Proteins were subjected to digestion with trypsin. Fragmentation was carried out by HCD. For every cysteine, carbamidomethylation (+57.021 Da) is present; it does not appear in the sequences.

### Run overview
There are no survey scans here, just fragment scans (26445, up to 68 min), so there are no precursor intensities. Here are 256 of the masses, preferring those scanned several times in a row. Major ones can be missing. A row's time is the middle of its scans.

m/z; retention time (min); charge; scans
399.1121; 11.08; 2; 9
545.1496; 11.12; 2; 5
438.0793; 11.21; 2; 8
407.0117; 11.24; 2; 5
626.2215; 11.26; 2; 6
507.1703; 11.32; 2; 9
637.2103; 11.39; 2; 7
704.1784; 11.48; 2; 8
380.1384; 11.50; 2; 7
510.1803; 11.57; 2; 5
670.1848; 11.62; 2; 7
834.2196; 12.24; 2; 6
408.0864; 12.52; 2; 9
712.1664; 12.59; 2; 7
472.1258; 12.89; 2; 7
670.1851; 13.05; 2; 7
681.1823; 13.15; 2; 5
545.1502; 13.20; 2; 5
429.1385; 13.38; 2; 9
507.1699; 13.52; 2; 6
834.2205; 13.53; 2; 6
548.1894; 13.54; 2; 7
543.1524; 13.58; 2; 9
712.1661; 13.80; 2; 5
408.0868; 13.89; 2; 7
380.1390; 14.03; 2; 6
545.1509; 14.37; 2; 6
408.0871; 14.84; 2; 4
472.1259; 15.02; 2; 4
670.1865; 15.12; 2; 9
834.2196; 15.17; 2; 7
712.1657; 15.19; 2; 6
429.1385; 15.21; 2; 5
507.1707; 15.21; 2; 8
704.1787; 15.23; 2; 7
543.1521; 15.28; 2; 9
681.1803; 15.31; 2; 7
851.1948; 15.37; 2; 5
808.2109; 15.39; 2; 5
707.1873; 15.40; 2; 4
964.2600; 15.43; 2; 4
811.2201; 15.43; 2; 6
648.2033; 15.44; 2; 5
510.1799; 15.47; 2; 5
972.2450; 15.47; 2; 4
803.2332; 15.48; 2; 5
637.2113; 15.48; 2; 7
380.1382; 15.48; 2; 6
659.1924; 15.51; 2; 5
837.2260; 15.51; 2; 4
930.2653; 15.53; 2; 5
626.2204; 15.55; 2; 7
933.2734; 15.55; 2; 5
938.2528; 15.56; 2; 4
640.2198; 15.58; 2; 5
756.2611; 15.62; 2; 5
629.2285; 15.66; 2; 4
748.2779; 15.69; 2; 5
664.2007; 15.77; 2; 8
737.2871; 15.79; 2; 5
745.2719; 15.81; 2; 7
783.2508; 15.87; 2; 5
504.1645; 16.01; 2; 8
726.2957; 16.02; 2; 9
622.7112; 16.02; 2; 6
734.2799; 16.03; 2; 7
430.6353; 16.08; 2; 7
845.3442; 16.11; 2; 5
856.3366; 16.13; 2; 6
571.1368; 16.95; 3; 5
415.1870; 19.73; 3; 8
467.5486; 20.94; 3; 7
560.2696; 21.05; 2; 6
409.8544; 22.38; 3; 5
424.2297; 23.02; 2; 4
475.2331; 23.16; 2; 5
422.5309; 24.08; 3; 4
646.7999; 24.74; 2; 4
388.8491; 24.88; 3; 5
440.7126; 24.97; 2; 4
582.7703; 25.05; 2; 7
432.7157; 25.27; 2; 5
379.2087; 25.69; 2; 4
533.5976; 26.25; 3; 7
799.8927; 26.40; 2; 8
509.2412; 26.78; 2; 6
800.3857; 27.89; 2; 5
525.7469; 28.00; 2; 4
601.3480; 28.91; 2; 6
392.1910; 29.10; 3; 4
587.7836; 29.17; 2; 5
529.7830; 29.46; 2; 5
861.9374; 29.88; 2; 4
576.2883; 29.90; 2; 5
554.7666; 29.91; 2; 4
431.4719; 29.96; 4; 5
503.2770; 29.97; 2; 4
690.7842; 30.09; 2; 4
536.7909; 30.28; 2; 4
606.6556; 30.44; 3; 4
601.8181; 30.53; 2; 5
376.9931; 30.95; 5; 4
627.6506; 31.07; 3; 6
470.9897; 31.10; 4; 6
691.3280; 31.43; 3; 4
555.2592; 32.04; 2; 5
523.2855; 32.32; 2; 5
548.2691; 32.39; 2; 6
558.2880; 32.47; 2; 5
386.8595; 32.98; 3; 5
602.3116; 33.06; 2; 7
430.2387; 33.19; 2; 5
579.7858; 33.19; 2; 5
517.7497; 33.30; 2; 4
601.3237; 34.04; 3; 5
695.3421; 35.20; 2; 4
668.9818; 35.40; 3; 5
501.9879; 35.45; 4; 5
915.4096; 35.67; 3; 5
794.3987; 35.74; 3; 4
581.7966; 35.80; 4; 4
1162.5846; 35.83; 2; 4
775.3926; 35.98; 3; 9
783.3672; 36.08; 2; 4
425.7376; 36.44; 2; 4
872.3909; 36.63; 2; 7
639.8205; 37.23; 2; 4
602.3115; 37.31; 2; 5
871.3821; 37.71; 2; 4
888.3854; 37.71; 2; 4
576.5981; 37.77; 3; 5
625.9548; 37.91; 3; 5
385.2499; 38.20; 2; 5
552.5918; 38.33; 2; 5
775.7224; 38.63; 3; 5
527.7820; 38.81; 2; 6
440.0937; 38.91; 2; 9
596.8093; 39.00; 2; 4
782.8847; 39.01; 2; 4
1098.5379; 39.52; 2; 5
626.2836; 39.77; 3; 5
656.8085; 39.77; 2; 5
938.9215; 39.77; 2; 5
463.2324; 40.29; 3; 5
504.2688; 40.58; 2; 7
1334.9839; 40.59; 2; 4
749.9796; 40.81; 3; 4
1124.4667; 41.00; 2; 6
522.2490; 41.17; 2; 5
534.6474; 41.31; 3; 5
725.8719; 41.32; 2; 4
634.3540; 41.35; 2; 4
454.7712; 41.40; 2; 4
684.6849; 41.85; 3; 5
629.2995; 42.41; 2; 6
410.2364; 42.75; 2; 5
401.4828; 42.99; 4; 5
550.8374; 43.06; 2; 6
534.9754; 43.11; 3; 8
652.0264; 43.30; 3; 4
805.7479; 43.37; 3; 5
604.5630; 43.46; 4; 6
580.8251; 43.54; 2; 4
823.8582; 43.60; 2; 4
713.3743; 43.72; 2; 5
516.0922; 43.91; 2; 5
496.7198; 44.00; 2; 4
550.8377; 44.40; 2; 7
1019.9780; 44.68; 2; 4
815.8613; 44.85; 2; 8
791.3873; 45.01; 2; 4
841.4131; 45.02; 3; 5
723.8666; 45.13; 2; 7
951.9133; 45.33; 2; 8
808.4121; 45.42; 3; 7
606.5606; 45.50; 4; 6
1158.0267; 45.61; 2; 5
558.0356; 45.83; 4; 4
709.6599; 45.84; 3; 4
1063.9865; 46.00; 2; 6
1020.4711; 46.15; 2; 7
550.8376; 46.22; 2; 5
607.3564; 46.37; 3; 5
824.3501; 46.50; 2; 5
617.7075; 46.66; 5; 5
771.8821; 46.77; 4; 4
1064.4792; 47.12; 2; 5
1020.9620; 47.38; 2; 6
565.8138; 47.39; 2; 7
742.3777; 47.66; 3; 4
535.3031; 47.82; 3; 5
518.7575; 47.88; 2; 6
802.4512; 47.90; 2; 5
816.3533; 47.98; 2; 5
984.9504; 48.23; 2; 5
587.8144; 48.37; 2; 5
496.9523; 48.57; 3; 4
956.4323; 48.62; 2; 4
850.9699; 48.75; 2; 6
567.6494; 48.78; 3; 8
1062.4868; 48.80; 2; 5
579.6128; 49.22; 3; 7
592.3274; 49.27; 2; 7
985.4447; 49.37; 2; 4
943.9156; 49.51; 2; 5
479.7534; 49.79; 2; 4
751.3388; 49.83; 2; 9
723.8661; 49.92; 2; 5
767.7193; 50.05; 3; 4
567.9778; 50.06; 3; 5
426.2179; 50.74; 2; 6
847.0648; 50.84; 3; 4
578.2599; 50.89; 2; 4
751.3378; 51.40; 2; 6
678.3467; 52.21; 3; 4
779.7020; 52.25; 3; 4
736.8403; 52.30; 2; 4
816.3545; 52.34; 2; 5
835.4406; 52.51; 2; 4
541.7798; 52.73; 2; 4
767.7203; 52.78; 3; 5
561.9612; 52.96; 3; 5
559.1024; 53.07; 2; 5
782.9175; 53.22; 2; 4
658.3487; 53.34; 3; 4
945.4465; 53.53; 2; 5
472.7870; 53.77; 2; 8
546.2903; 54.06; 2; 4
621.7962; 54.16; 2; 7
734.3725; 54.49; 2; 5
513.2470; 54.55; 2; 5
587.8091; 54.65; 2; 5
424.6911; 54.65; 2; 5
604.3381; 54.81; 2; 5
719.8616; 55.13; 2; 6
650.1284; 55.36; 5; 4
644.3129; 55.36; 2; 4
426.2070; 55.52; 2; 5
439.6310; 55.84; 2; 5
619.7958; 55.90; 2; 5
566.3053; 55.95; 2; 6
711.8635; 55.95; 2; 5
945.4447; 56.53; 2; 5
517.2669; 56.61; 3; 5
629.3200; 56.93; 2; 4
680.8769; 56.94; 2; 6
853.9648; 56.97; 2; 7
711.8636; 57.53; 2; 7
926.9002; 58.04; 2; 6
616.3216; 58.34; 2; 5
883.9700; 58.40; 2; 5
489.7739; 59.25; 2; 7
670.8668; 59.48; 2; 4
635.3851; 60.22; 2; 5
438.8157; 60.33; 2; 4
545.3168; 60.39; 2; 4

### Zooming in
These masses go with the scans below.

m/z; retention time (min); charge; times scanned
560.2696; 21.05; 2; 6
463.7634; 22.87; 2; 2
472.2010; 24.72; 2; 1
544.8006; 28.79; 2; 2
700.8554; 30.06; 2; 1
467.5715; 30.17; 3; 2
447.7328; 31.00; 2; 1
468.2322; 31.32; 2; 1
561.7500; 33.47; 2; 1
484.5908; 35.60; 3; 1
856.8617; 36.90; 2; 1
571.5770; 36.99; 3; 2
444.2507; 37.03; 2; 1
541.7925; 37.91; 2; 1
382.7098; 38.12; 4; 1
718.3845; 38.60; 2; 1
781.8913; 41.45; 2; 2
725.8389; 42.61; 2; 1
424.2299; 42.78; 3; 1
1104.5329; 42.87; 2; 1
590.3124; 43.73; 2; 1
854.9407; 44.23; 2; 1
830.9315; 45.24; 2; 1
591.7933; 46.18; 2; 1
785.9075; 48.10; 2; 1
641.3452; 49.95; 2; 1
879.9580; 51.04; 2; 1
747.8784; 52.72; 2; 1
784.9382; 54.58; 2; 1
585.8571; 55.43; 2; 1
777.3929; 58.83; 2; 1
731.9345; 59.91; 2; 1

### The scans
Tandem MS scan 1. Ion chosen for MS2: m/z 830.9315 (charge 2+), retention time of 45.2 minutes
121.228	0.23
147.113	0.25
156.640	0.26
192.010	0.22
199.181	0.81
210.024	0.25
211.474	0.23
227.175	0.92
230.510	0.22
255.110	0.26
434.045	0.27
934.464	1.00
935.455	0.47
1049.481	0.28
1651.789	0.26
Proposed sequence: LLIDRDPDGAVN(deam)YAK
Confidence in the match: tentative, 50%
Runners-up: LLIDRDPDGAVNYAK at M+1, doubtful, 10%
Fragment ions for the leading candidate:
mz,ion
227.175,b2+
199.181,a2+
935.455,y9+
147.113,y1+

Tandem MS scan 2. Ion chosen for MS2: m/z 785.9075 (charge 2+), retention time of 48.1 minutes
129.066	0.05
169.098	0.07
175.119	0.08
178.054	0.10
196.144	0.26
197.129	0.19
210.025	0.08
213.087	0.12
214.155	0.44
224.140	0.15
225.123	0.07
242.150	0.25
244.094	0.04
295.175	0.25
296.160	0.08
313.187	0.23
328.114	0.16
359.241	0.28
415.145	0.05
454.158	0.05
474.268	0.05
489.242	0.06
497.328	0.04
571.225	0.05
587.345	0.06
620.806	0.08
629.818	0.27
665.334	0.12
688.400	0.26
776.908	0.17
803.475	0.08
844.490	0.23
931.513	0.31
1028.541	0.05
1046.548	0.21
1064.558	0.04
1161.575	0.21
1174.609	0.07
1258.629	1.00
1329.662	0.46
Proposed sequence: QIAPDDSGVTLDALR
Confidence in the match: confident, 99%
Fragment ions:
mz,ion
1258.629,y12+
1329.662,y13+
214.155,a2+
931.513,y9+
359.241,y3+
629.818,y12++
688.400,y6+
242.150,b2+
295.175,b3-H2O+
844.490,y8+
313.187,b3+
1161.575,y11+
1046.548,y10+
776.908,prec-H2O++
328.114,int(PDD)
224.140,b2-H2O+
213.087,int(PD)
665.334,y13++
175.119,y1+
296.160,b3-NH3+
620.806,y12-H2O++
169.098,int(AP)
225.123,b2-NH3+
415.145,int(PDDS)
474.268,y4+
1028.541,y10-H2O+

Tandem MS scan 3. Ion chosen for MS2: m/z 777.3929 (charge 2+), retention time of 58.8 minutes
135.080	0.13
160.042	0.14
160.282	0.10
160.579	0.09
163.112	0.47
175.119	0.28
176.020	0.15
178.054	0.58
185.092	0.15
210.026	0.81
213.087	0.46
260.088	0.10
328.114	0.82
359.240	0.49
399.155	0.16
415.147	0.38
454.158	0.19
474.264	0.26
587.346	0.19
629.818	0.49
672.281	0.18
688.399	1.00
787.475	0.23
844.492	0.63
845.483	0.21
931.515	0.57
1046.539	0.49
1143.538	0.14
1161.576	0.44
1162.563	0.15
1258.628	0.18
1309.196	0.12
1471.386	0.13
Relative to scan 2, the neutral mass is about 17.03 Da lighter. Recurring here: scan 2's y4+, y6+, y8+, y9+, y10+, y11+, y12+ and y12++.
Proposed sequence: (pyro)-QIAPDDSGVTLDALR
Confidence in the match: confident, 99%
Fragment ions:
mz,ion
688.399,y6+
328.114,int(PDD)
844.492,y8+
931.515,y9+
629.818,y12++
1046.539,y10+
359.240,y3+
213.087,int(PD)
1161.576,y11+
415.147,int(PDDS)
175.119,y1+
474.264,y4+
787.475,y7+
587.346,y5+
1258.628,y12+
185.092,int(PD-CO)
260.088,int(DSG)

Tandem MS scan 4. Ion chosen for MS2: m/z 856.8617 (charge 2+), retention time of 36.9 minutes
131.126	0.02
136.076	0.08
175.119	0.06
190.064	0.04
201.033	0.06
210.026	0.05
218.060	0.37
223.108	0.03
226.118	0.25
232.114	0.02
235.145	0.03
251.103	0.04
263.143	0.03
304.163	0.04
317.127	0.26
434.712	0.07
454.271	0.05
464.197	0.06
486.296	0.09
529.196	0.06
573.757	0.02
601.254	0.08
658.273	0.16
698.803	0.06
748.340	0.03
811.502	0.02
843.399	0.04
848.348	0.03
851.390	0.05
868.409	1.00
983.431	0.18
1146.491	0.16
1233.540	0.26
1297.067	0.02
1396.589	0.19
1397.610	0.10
Proposed sequence: GCVYSYDPIGHCER
Confidence in the match: confident, 99%
Fragment ions:
mz,ion
868.409,y7+
218.060,b2+
1233.540,y10+
317.127,b3+
1396.589,y11+
983.431,y8+
658.273,y5+
1146.491,y9+
601.254,y4+
136.076,imm Y
434.712,y7++
698.803,y11++
529.196,int(YSYD)
464.197,y3+
175.119,y1+
851.390,y7-NH3+
304.163,y2+
251.103,int(YS)
190.064,a2+
748.340,y12++
223.108,int(YS-CO)
848.348,prec-NH3++
573.757,y9++

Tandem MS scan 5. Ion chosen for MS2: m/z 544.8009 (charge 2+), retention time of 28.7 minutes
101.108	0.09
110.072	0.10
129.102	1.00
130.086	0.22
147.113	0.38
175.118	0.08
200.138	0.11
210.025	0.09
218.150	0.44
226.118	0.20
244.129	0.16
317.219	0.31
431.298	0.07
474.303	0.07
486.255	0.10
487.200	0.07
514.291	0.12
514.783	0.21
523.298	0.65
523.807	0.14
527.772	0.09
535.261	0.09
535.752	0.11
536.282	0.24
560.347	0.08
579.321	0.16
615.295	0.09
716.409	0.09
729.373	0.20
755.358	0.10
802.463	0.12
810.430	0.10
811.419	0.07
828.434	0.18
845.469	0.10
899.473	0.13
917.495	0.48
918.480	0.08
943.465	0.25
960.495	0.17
Proposed sequence: KDELER(cit)VAK
Confidence in the match: fairly confident, 90%
Fragment ions:
mz,ion
129.102,y1-H2O+
218.150,y2+
147.113,y1+
317.219,y3+
943.465,y8-NH3+
536.282,prec-NH3++
130.086,y1-NH3+
226.118,b2-H2O+
828.434,y7-NH3+
960.495,y8+
244.129,b2+
200.138,y2-H2O+
845.469,y7+
755.358,b6-NH3+
486.255,b4+
615.295,b5+
101.108,a1+
487.200,int(DELE)
474.303,y4+

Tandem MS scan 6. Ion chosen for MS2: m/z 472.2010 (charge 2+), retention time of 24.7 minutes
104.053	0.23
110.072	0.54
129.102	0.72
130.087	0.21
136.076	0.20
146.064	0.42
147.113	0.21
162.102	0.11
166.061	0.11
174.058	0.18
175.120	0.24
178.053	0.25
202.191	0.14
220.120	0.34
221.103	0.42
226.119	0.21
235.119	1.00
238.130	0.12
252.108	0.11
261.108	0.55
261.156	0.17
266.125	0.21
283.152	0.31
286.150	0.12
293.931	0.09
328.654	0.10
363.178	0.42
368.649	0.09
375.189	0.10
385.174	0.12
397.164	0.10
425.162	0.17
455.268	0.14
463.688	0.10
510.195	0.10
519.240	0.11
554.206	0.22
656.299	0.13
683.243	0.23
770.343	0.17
Proposed sequence: (ac)-MNHEENK
Confidence in the match: confident, 99%
Fragment ions:
mz,ion
129.102,y1-H2O+
110.072,imm H
146.064,a1+
683.243,b5+
104.053,imm M
554.206,b4+
130.087,y1-NH3+
147.113,y1+
174.058,b1+
770.343,y6+
425.162,b3+
261.156,y2+
656.299,y5+
519.240,y4+
510.195,int(NHEE)
463.688,prec-NH3++
328.654,y5++
397.164,a3+

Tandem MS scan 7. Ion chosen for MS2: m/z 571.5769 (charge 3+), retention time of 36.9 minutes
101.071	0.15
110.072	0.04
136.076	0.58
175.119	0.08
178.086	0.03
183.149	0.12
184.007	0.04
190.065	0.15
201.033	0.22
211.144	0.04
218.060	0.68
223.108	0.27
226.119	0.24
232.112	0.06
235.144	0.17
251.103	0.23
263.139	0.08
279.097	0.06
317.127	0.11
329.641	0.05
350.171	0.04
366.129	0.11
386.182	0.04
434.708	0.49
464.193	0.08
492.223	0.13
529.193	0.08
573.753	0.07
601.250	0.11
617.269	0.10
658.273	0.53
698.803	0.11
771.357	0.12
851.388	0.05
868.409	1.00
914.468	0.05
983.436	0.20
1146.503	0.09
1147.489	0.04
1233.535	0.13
Same neutral mass as scan 4, at another charge and at about the same time. Recurring here: scan 4's y5+, y7+, y7++, y8+, y9+, y9++, y10+ and y11++.
Proposed sequence: GCVYSYDPIGHCER
Confidence in the match: confident, 99%
Fragment ions:
mz,ion
868.409,y7+
218.060,b2+
136.076,imm Y
658.273,y5+
434.708,y7++
223.108,int(YS-CO)
251.103,int(YS)
983.436,y8+
235.144,int(VY-CO)
190.065,a2+
492.223,y8++
1233.535,y10+
183.149,int(PI-CO)
771.357,y6+
601.250,y4+
366.129,int(SYD)
317.127,b3+
698.803,y11++
617.269,y10++
1146.503,y9+
464.193,y3+
529.193,int(YSYD)
175.119,y1+
263.139,int(VY)
573.753,y9++
279.097,int(YD)
851.388,y7-NH3+
329.641,y5++
211.144,int(PI)
350.171,int(VYS)
110.072,imm H
386.182,y6++

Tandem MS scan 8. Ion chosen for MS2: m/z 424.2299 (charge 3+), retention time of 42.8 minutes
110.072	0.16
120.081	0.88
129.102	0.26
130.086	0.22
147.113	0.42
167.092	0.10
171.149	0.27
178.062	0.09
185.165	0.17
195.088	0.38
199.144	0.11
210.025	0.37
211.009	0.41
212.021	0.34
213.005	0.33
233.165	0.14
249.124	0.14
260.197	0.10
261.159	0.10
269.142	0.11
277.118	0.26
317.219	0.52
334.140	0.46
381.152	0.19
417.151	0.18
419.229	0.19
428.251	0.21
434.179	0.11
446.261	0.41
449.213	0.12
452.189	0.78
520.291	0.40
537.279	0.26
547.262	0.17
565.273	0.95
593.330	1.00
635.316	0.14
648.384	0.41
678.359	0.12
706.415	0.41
Proposed sequence: GHGEALLFEGIK
Confidence in the match: confident, 99%
Fragment ions:
mz,ion
593.330,y5+
565.273,b6+
120.081,imm F
452.189,b5+
317.219,y3+
334.140,int(FEG)
147.113,y1+
706.415,y6+
446.261,y4+
195.088,b2+
277.118,int(FE)
537.279,a6+
129.102,y1-H2O+
130.086,y1-NH3+
428.251,y4-H2O+
381.152,b4+
547.262,b6-H2O+
110.072,imm H
249.124,int(FE-CO)
233.165,int(LF-CO)
678.359,b7+
434.179,b5-H2O+
167.092,a2+
260.197,y2+
261.159,int(LF)

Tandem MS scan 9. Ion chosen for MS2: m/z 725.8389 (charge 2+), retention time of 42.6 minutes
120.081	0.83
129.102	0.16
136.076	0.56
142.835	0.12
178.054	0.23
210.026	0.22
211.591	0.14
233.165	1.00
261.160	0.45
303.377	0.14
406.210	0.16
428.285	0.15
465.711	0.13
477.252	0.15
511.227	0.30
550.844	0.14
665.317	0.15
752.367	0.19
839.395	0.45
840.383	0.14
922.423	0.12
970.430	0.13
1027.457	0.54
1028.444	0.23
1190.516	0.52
Proposed sequence: LFYGMSSSTAMQK
Confidence in the match: confident, 99%
Fragment ions:
mz,ion
233.165,a2+
120.081,imm F
136.076,imm Y
1027.457,y10+
1190.516,y11+
839.395,y8+
261.160,b2+
752.367,y7+
129.102,y1-H2O+
406.210,y3+
665.317,y6+
477.252,y4+
970.430,y9+

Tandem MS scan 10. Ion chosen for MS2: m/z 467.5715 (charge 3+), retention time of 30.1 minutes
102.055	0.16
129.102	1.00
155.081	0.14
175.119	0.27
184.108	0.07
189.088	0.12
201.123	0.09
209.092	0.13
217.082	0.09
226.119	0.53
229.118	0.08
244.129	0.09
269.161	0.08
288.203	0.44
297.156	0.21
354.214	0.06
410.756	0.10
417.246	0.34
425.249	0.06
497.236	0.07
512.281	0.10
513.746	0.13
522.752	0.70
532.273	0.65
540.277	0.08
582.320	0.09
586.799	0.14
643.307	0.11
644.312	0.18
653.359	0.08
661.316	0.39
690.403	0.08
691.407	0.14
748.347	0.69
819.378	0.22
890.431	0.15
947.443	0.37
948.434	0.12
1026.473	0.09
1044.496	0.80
Proposed sequence: IDKPGAASEDELR
Confidence in the match: confident, 99%
Fragment ions:
mz,ion
1044.496,y10+
522.752,y10++
748.347,y6+
532.273,y4+
226.119,int(PGA)
288.203,y2+
661.316,y5+
947.443,y9+
417.246,y3+
175.119,y1+
819.378,y7+
297.156,int(PGAA)
644.312,y12++
102.055,imm E
155.081,int(PG)
586.799,y11++
513.746,y10-H2O++
189.088,int(SE-CO)
643.307,y5-H2O+
244.129,int(DK)
217.082,int(SE)
582.320,b6+
201.123,a2+
229.118,b2+
653.359,b7+
354.214,int(KPGA)

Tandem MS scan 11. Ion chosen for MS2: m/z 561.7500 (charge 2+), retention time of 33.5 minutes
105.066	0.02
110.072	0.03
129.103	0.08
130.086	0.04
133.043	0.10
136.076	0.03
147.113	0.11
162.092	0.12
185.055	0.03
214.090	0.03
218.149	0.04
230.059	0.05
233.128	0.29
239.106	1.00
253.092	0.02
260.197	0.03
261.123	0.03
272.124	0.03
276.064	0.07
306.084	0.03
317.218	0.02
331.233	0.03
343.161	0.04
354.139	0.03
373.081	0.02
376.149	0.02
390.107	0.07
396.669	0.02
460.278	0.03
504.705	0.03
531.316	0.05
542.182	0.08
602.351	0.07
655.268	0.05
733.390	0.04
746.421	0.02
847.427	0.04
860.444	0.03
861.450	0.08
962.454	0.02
Proposed sequence: CDNMAAEAIK
Confidence in the match: confident, 99%
Fragment ions:
mz,ion
147.113,y1+
133.043,a1+
129.103,y1-H2O+
602.351,y6+
390.107,b3+
276.064,b2+
531.316,y5+
847.427,y8+
130.086,y1-NH3+
733.390,y7+
343.161,int(AAEA)
272.124,int(AAE)
331.233,y3+
260.197,y2+
460.278,y4+
962.454,y9+
373.081,b3-NH3+

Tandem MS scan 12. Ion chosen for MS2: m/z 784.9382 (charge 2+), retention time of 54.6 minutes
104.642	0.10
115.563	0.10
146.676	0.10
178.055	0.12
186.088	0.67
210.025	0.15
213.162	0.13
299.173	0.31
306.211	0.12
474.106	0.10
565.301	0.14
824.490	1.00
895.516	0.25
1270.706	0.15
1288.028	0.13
Proposed sequence: GQLVEFAPPEQLLK
Confidence in the match: fairly confident, 90%
Fragment ions:
mz,ion
824.490,y7+
186.088,b2+
299.173,b3+
1270.706,y11+
565.301,int(PPEQL)
213.162,int(LV)

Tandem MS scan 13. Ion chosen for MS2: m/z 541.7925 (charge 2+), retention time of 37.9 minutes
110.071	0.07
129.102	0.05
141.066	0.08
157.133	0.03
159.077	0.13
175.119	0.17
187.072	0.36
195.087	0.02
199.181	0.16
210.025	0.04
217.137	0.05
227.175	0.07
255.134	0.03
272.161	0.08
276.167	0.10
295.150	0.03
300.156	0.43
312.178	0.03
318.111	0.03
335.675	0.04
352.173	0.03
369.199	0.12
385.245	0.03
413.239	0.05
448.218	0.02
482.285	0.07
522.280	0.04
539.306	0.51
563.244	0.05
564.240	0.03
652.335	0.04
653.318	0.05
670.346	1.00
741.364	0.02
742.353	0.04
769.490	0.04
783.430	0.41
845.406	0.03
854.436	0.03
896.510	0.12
Proposed sequence: GELIMGIGHR
Confidence in the match: confident, 99%
Fragment ions:
mz,ion
670.346,y6+
539.306,y5+
300.156,b3+
783.430,y7+
187.072,b2+
175.119,y1+
199.181,int(LI-CO)
159.077,a2+
896.510,y8+
369.199,y3+
272.161,a3+
227.175,int(LI)
110.071,imm H
482.285,y4+
413.239,b4+
653.318,y6-NH3+
335.675,y6++
522.280,y5-NH3+
352.173,y3-NH3+
385.245,a4+
312.178,y2+
295.150,y2-NH3+
195.087,int(GH)

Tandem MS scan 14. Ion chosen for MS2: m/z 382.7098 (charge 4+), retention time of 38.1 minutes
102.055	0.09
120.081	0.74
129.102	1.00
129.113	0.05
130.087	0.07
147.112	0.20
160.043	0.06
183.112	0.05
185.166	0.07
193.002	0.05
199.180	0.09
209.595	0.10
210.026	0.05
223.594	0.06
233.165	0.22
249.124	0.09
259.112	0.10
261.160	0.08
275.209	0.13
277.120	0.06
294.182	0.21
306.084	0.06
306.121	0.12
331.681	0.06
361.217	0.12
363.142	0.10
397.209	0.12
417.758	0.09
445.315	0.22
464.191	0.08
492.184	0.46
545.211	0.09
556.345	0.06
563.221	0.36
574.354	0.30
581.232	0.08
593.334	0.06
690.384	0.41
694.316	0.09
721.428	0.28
Proposed sequence: EGHGEALLFEGIKK
Confidence in the match: confident, 99%
Fragment ions:
mz,ion
129.102,y1-H2O+
120.081,imm F
492.184,b5-H2O+
563.221,b6-H2O+
574.354,y5+
721.428,y6+
445.315,y4+
233.165,int(LF-CO)
147.112,y1+
275.209,y2+
306.121,b3-H2O+
361.217,y6++
363.142,b4-H2O+
417.758,y7++
694.316,b7+
102.055,a1+
249.124,int(FE-CO)
261.160,int(LF)
581.232,b6+
130.087,y1-NH3+
277.120,int(FE)
556.345,y5-H2O+

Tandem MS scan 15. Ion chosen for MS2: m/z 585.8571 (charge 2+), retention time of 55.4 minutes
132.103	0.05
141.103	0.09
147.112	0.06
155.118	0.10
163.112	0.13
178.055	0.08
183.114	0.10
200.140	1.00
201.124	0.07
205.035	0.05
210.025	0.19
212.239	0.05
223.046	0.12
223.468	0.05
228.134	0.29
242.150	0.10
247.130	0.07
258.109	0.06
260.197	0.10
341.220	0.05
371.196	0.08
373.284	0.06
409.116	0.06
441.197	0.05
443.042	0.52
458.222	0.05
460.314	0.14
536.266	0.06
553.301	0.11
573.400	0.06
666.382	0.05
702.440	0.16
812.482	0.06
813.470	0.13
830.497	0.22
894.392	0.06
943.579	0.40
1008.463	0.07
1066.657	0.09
Proposed sequence: NIIQEISILK
Confidence in the match: confident, 99%
Fragment ions:
mz,ion
200.140,a2+
943.579,y8+
228.134,b2+
830.497,y7+
702.440,y6+
460.314,y4+
813.470,y7-NH3+
260.197,y2+
183.114,int(IS-H2O)
242.150,int(IQ)
201.124,int(IS)
147.112,y1+
812.482,y7-H2O+
258.109,int(QE)
373.284,y3+
573.400,y5+
341.220,b3+
458.222,int(QEIS)

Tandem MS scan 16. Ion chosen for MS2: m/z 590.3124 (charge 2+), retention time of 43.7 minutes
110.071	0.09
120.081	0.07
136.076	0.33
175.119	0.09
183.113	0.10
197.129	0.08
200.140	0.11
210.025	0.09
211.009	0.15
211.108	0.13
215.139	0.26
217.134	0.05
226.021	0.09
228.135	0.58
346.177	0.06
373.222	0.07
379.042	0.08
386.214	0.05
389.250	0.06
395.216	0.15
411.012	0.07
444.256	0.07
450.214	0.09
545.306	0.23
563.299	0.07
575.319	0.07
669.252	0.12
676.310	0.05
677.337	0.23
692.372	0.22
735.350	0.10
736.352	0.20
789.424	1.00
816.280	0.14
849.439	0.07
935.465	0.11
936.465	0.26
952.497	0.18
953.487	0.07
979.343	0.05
Proposed sequence: LNYPFTAPTR
Confidence in the match: confident, 99%
Fragment ions:
mz,ion
789.424,y7+
228.135,b2+
136.076,imm Y
545.306,y5+
692.372,y6+
952.497,y8+
395.216,y7++
211.108,b2-NH3+
200.140,a2+
935.465,y8-NH3+
175.119,y1+
444.256,y4+
373.222,y3+
120.081,imm F
346.177,int(PFT)
386.214,y7-H2O++

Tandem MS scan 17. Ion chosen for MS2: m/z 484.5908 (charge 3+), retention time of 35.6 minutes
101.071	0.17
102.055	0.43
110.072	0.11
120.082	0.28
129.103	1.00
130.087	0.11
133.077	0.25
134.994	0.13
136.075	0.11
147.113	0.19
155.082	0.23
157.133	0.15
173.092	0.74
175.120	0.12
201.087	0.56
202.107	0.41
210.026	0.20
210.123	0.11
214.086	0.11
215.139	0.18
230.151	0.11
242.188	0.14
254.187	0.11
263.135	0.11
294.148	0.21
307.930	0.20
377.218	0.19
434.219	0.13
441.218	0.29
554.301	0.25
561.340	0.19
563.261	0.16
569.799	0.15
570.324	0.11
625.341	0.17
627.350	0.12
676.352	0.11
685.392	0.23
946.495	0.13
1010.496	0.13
Proposed sequence: AELKQEQALFM(ox)K
Confidence in the match: confident, 99%
Fragment ions:
mz,ion
129.103,y1-H2O+
173.092,a2+
201.087,b2+
102.055,imm E
441.218,y3+
120.082,imm F
554.301,y4+
294.148,y2+
147.113,y1+
377.218,y3-CH4SO+
561.340,y5-CH4SO+
625.341,y5+
101.071,imm Q
569.799,y9++
946.495,y8-CH4SO+
1010.496,y8+
130.087,y1-NH3+
570.324,b5+
230.151,y2-CH4SO+

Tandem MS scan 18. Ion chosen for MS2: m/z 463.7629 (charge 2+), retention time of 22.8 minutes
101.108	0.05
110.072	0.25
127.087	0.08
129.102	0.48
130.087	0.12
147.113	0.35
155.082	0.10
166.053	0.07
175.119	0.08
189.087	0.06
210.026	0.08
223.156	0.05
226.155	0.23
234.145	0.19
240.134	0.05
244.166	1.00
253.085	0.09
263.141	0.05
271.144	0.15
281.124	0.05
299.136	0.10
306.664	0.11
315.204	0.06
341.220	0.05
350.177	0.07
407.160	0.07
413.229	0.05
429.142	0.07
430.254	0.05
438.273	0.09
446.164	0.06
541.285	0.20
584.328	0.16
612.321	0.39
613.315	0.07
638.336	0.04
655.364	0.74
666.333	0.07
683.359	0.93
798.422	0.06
Proposed sequence: RANAQAAPK
Confidence in the match: confident, 99%
Fragment ions:
mz,ion
244.166,y2+
683.359,b7+
655.364,a7+
129.102,y1-H2O+
612.321,b6+
147.113,y1+
226.155,y2-H2O+
541.285,b5+
584.328,a6+
271.144,b5++
130.087,y1-NH3+
306.664,b6++
666.333,b7-NH3+
315.204,y3+
101.108,imm K
413.229,b4+
240.134,int(AAP)

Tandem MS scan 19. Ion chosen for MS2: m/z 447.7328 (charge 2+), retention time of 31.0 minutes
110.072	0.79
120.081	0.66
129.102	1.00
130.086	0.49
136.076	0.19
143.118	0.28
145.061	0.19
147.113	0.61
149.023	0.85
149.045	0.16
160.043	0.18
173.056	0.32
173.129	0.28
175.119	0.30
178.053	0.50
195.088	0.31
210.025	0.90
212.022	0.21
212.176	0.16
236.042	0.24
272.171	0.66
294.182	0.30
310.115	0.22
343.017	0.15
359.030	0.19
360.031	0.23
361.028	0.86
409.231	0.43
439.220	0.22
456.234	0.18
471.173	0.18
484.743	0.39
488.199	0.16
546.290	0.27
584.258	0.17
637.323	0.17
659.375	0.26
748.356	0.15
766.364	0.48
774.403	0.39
Proposed sequence: KEDDLFK
Confidence in the match: confident, 98%
Fragment ions:
mz,ion
129.102,y1-H2O+
120.081,imm F
147.113,y1+
130.086,y1-NH3+
766.364,y6+
294.182,y2+
439.220,prec-NH3++
471.173,b4-NH3+
584.258,b5-NH3+
637.323,y5+
488.199,b4+
748.356,b6+

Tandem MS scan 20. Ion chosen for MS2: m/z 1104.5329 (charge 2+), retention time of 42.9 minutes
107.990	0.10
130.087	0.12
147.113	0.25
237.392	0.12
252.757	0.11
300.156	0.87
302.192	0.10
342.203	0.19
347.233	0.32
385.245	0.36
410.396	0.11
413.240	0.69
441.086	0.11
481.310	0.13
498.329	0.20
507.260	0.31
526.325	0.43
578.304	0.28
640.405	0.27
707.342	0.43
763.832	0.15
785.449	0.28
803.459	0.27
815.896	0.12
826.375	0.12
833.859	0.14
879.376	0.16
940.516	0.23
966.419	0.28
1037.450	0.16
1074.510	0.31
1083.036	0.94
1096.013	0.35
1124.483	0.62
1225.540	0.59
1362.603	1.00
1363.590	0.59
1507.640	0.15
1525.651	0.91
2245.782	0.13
Proposed sequence: LADLLRYHTSASGDEACSLK at M+1
Confidence in the match: fairly confident, 90%
Fragment ions:
mz,ion
1362.603,y13+
1525.651,y14+
300.156,b3+
413.240,b4+
1124.483,y11+
1225.540,y12+
526.325,b5+
707.342,y6+
385.245,a4+
347.233,y3+
507.260,y4+
578.304,y5+
966.419,y9+
147.113,y1+
498.329,a5+
342.203,int(DLL)
1037.450,y10+
879.376,y8+
1507.640,y14-H2O+
130.087,y1-NH3+

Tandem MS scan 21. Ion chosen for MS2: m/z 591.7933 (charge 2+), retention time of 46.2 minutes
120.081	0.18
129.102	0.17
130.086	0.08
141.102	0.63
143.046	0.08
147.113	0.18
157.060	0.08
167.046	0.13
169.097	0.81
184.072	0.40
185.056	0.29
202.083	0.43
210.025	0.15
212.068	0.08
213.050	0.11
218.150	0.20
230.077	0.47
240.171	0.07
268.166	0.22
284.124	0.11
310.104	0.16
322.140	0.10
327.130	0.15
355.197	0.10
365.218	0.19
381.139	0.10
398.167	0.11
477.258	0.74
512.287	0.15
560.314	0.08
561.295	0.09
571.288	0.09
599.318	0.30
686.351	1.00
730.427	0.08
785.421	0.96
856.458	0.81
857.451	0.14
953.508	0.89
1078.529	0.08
Proposed sequence: unassigned

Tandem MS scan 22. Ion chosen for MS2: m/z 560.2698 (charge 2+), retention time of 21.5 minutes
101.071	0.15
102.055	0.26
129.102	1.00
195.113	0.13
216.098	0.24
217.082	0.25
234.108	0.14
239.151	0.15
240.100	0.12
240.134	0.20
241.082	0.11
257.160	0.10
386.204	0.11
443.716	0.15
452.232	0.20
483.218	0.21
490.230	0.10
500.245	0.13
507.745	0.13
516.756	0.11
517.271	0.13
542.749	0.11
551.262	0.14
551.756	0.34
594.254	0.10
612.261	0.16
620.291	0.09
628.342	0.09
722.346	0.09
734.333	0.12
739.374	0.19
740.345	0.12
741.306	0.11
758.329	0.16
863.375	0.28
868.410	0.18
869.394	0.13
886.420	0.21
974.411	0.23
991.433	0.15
Proposed sequence: KQENKEEQS
Confidence in the match: confident, 99%
Fragment ions:
mz,ion
551.756,prec-NH3++
863.375,y7+
102.055,imm E
217.082,y2-NH3+
216.098,y2-H2O+
974.411,y8-NH3+
886.420,b7+
483.218,b4-NH3+
240.134,b2-NH3+
739.374,b6-H2O+
868.410,b7-H2O+
991.433,y8+
101.071,imm Q
239.151,b2-H2O+
443.716,b7++
234.108,y2+
551.262,prec-H2O++
507.745,b8++
869.394,b7-NH3+
500.245,b4+
734.333,y6+
386.204,b3+
257.160,b2+
620.291,y5+
628.342,b5+

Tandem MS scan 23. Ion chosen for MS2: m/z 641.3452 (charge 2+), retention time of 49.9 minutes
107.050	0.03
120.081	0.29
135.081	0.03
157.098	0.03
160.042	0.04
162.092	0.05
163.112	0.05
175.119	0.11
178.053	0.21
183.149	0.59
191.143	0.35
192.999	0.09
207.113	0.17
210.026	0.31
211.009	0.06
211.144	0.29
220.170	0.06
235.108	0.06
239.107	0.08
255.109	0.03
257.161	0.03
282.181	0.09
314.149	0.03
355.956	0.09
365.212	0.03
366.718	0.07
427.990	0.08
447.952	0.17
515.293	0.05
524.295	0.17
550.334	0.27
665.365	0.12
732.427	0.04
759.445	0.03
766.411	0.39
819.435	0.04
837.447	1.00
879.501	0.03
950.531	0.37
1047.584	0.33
Proposed sequence: FSPLATDYIVR
Confidence in the match: confident, 99%
Fragment ions:
mz,ion
837.447,y7+
183.149,int(PL-CO)
766.411,y6+
950.531,y8+
1047.584,y9+
120.081,imm F
211.144,int(PL)
550.334,y4+
524.295,y9++
207.113,a2+
665.365,y5+
175.119,y1+
282.181,int(PLA)
235.108,b2+
515.293,y9-H2O++
819.435,y7-H2O+
257.161,y2-NH3+
314.149,b3-H2O+

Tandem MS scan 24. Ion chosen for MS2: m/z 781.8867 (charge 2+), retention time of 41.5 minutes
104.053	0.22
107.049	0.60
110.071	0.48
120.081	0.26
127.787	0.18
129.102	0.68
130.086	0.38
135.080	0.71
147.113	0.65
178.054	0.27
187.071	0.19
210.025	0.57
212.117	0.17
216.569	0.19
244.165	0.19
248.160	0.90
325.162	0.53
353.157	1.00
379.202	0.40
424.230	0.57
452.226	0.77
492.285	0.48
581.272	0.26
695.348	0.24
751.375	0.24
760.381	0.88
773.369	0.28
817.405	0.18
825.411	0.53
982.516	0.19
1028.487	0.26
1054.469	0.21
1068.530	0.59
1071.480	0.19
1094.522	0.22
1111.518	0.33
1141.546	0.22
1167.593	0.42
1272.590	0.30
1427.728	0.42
Proposed sequence: ASGHVERFADLMTK at M+1
Confidence in the match: fairly confident, 90%
Fragment ions:
mz,ion
353.157,b4+
248.160,y2+
452.226,b5+
129.102,y1-H2O+
147.113,y1+
424.230,a5+
825.411,y7+
325.162,a4+
110.071,imm H
492.285,y4+
379.202,y3+
130.086,y1-NH3+
120.081,imm F
581.272,b6+
104.053,imm M

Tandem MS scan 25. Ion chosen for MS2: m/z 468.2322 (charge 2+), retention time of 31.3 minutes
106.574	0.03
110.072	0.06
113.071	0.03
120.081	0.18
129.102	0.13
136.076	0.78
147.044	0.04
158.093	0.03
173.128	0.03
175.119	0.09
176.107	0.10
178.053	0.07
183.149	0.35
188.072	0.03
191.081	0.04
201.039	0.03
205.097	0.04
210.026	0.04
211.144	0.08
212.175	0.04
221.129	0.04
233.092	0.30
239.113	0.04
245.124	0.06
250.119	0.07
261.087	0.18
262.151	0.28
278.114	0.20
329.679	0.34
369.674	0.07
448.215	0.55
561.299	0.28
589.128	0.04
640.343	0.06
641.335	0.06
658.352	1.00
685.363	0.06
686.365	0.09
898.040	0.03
Proposed sequence: YNPIGESR
Confidence in the match: confident, 99%
Fragment ions:
mz,ion
658.352,y6+
136.076,imm Y
448.215,y4+
183.149,int(PI-CO)
329.679,y6++
561.299,y5+
262.151,y2+
278.114,b2+
261.087,b2-NH3+
175.119,y1+
211.144,int(PI)
250.119,a2+
640.343,y6-H2O+
245.124,y2-NH3+
158.093,y1-NH3+

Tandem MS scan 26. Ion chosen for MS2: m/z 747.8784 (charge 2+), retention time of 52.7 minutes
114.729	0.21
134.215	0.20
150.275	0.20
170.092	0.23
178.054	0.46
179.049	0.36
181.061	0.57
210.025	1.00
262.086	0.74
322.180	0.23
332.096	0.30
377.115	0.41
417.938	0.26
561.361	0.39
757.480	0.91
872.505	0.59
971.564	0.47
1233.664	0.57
Proposed sequence: NM(ox)DFVDPVSITLK
Confidence in the match: confident, 99%
Fragment ions:
mz,ion
757.480,y7+
262.086,b2+
872.505,y8+
1233.664,y11+
971.564,y9+
377.115,b3+
561.361,y5+

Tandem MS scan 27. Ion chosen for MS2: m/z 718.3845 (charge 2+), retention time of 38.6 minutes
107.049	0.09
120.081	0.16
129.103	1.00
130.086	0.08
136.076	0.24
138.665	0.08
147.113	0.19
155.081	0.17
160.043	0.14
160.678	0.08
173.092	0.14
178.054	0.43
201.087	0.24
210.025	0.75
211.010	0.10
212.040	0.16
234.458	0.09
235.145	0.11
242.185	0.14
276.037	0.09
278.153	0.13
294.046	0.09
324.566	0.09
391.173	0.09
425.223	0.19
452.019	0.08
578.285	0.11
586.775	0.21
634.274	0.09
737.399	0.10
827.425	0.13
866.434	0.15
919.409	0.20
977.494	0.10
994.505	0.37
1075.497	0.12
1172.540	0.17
Compared with scan 17, this peptide measures about 16.00 Da lighter. Recurring here: that scan's b2+ and y1+. Moved by the same mass: scan 17's y2+ to 278.153, y3+ to 425.223, y8+ to 994.505.
Proposed sequence: AELKQEQALFMK
Confidence in the match: confident, 99%
Fragment ions:
mz,ion
129.103,y1-H2O+
994.505,y8+
201.087,b2+
147.113,y1+
425.223,y3+
120.081,imm F
866.434,y7+
173.092,a2+
278.153,y2+
827.425,b7+
737.399,y6+
130.086,y1-NH3+

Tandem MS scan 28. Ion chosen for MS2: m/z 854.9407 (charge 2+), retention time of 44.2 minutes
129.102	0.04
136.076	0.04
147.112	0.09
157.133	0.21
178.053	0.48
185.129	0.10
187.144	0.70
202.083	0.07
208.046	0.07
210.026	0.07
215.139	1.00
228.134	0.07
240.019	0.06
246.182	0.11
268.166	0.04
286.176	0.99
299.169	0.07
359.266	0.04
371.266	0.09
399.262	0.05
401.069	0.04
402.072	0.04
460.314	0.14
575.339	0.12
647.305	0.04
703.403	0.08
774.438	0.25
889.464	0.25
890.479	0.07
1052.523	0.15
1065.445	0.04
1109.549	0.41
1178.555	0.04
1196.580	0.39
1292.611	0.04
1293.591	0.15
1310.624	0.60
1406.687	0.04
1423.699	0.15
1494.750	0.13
Proposed sequence: TLAINSGYDAQDTIVK
Confidence in the match: confident, 99%
Fragment ions:
mz,ion
215.139,b2+
286.176,b3+
187.144,a2+
1310.624,y12+
1109.549,y10+
1196.580,y11+
774.438,y7+
889.464,y8+
157.133,int(LA-CO)
1052.523,y9+
1293.591,y12-NH3+
1423.699,y13+
460.314,y4+
1494.750,y14+
575.339,y5+
246.182,y2+
185.129,int(LA)
147.112,y1+
371.266,a4+
703.403,y6+
299.169,int(AIN)
202.083,int(NS)
228.134,int(IN)
399.262,b4+
268.166,b3-H2O+
359.266,y3+
1406.687,y13-NH3+
129.102,y1-H2O+
136.076,imm Y
1292.611,y12-H2O+
647.305,y12-NH3++

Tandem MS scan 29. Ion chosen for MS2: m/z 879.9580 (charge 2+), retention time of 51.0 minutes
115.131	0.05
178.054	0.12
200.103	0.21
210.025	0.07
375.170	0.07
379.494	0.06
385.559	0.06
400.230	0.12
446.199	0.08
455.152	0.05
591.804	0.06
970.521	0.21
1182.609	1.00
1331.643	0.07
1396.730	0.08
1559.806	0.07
Proposed sequence: AQYTLPDGTGLEIGPAR
Confidence in the match: fairly confident, 90%
Fragment ions:
mz,ion
1182.609,y12+
200.103,b2+
970.521,y10+
400.230,y4+
446.199,b4-H2O+
1396.730,y14+
1559.806,y15+
591.804,y12++

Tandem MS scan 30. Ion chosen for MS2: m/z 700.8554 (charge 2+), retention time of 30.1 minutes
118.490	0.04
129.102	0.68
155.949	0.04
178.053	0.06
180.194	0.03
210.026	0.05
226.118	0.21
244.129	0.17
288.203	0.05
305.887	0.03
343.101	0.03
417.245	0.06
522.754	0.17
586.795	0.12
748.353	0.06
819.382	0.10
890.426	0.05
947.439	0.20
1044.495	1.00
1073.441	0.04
Same neutral mass as scan 10, in a different charge state and at about the same time. Shared peaks include that scan's y2+, y3+, y6+, y7+, y9+, y10+, y10++ and y11++.
Proposed sequence: IDKPGAASEDELR
Confidence in the match: confident, 99%
Fragment ions:
mz,ion
1044.495,y10+
226.118,int(PGA)
947.439,y9+
522.754,y10++
244.129,int(DK)
586.795,y11++
819.382,y7+
417.245,y3+
748.353,y6+
288.203,y2+
890.426,y8+

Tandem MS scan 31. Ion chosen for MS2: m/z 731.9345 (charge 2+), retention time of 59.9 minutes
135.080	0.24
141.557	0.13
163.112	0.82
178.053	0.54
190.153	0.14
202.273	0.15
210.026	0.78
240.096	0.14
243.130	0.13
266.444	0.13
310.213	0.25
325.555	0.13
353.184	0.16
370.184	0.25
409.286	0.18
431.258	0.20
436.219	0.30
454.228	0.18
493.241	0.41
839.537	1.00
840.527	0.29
Proposed sequence: (pyro)-QQLTGIPVLVLGNK
Confidence in the match: fairly confident, 90%
Fragment ions:
mz,ion
839.537,y8+
493.241,b5-H2O+
436.219,b4-H2O+
310.213,int(IPV)
431.258,y4+
454.228,b4+
353.184,b3+
240.096,b2+

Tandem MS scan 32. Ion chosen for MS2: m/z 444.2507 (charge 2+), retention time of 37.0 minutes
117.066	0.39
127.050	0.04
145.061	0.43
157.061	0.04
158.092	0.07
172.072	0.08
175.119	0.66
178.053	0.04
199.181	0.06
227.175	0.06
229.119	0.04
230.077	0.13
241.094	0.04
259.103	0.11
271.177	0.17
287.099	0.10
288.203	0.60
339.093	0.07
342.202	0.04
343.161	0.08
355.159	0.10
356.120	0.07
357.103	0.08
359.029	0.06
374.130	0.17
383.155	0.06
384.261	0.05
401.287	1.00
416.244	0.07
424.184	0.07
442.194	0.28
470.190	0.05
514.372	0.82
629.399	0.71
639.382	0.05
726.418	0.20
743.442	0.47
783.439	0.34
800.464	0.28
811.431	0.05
Proposed sequence: SGNDLIIR
Confidence in the match: leaning, 75%
Runners-up: SGNDLILR, doubtful, 25%
Fragment ions for the leading candidate:
mz,ion
401.287,y3+
514.372,y4+
629.399,y5+
175.119,y1+
288.203,y2+
743.442,y6+
145.061,b2+
117.066,a2+
783.439,y7-NH3+
800.464,y7+
726.418,y6-NH3+
374.130,b4+
271.177,y2-NH3+
230.077,int(ND)
259.103,b3+
287.099,int(GND)
357.103,b4-NH3+
343.161,int(NDL)
172.072,int(GN)
356.120,b4-H2O+
158.092,y1-NH3+
199.181,int(LI-CO)
227.175,int(LI)
470.190,b5-NH3+
384.261,y3-NH3+
229.119,int(DL)
127.050,b2-H2O+
241.094,b3-H2O+
342.202,int(DLI)

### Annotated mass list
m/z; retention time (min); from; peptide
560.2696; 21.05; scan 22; KQENKEEQS
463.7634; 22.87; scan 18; RANAQAAPK
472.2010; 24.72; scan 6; (ac)-MNHEENK
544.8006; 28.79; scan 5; KDELER(cit)VAK
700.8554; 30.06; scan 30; IDKPGAASEDELR
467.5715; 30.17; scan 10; IDKPGAASEDELR
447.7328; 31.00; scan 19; KEDDLFK
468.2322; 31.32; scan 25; YNPIGESR
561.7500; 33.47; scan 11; CDNMAAEAIK
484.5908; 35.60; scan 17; AELKQEQALFM(ox)K
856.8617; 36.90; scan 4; GCVYSYDPIGHCER
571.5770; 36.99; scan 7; GCVYSYDPIGHCER
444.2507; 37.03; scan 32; SGNDLIIR (I or L uncertain)
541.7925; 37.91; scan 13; GELIMGIGHR
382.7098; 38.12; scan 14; EGHGEALLFEGIKK
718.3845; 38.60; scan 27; AELKQEQALFMK
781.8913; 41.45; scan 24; ASGHVERFADLMTK at M+1
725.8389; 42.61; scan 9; LFYGMSSSTAMQK
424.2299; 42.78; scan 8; GHGEALLFEGIK
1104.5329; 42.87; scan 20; LADLLRYHTSASGDEACSLK at M+1
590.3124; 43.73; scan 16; LNYPFTAPTR
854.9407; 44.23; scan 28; TLAINSGYDAQDTIVK
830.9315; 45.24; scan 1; LLIDRDPDGAVN(deam)YAK (uncertain)
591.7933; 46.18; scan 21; unknown
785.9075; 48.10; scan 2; QIAPDDSGVTLDALR
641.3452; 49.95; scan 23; FSPLATDYIVR
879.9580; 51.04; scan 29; AQYTLPDGTGLEIGPAR
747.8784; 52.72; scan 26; NM(ox)DFVDPVSITLK
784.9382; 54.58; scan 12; GQLVEFAPPEQLLK
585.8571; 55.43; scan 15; NIIQEISILK
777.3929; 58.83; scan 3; (pyro)-QIAPDDSGVTLDALR
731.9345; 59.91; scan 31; (pyro)-QQLTGIPVLVLGNK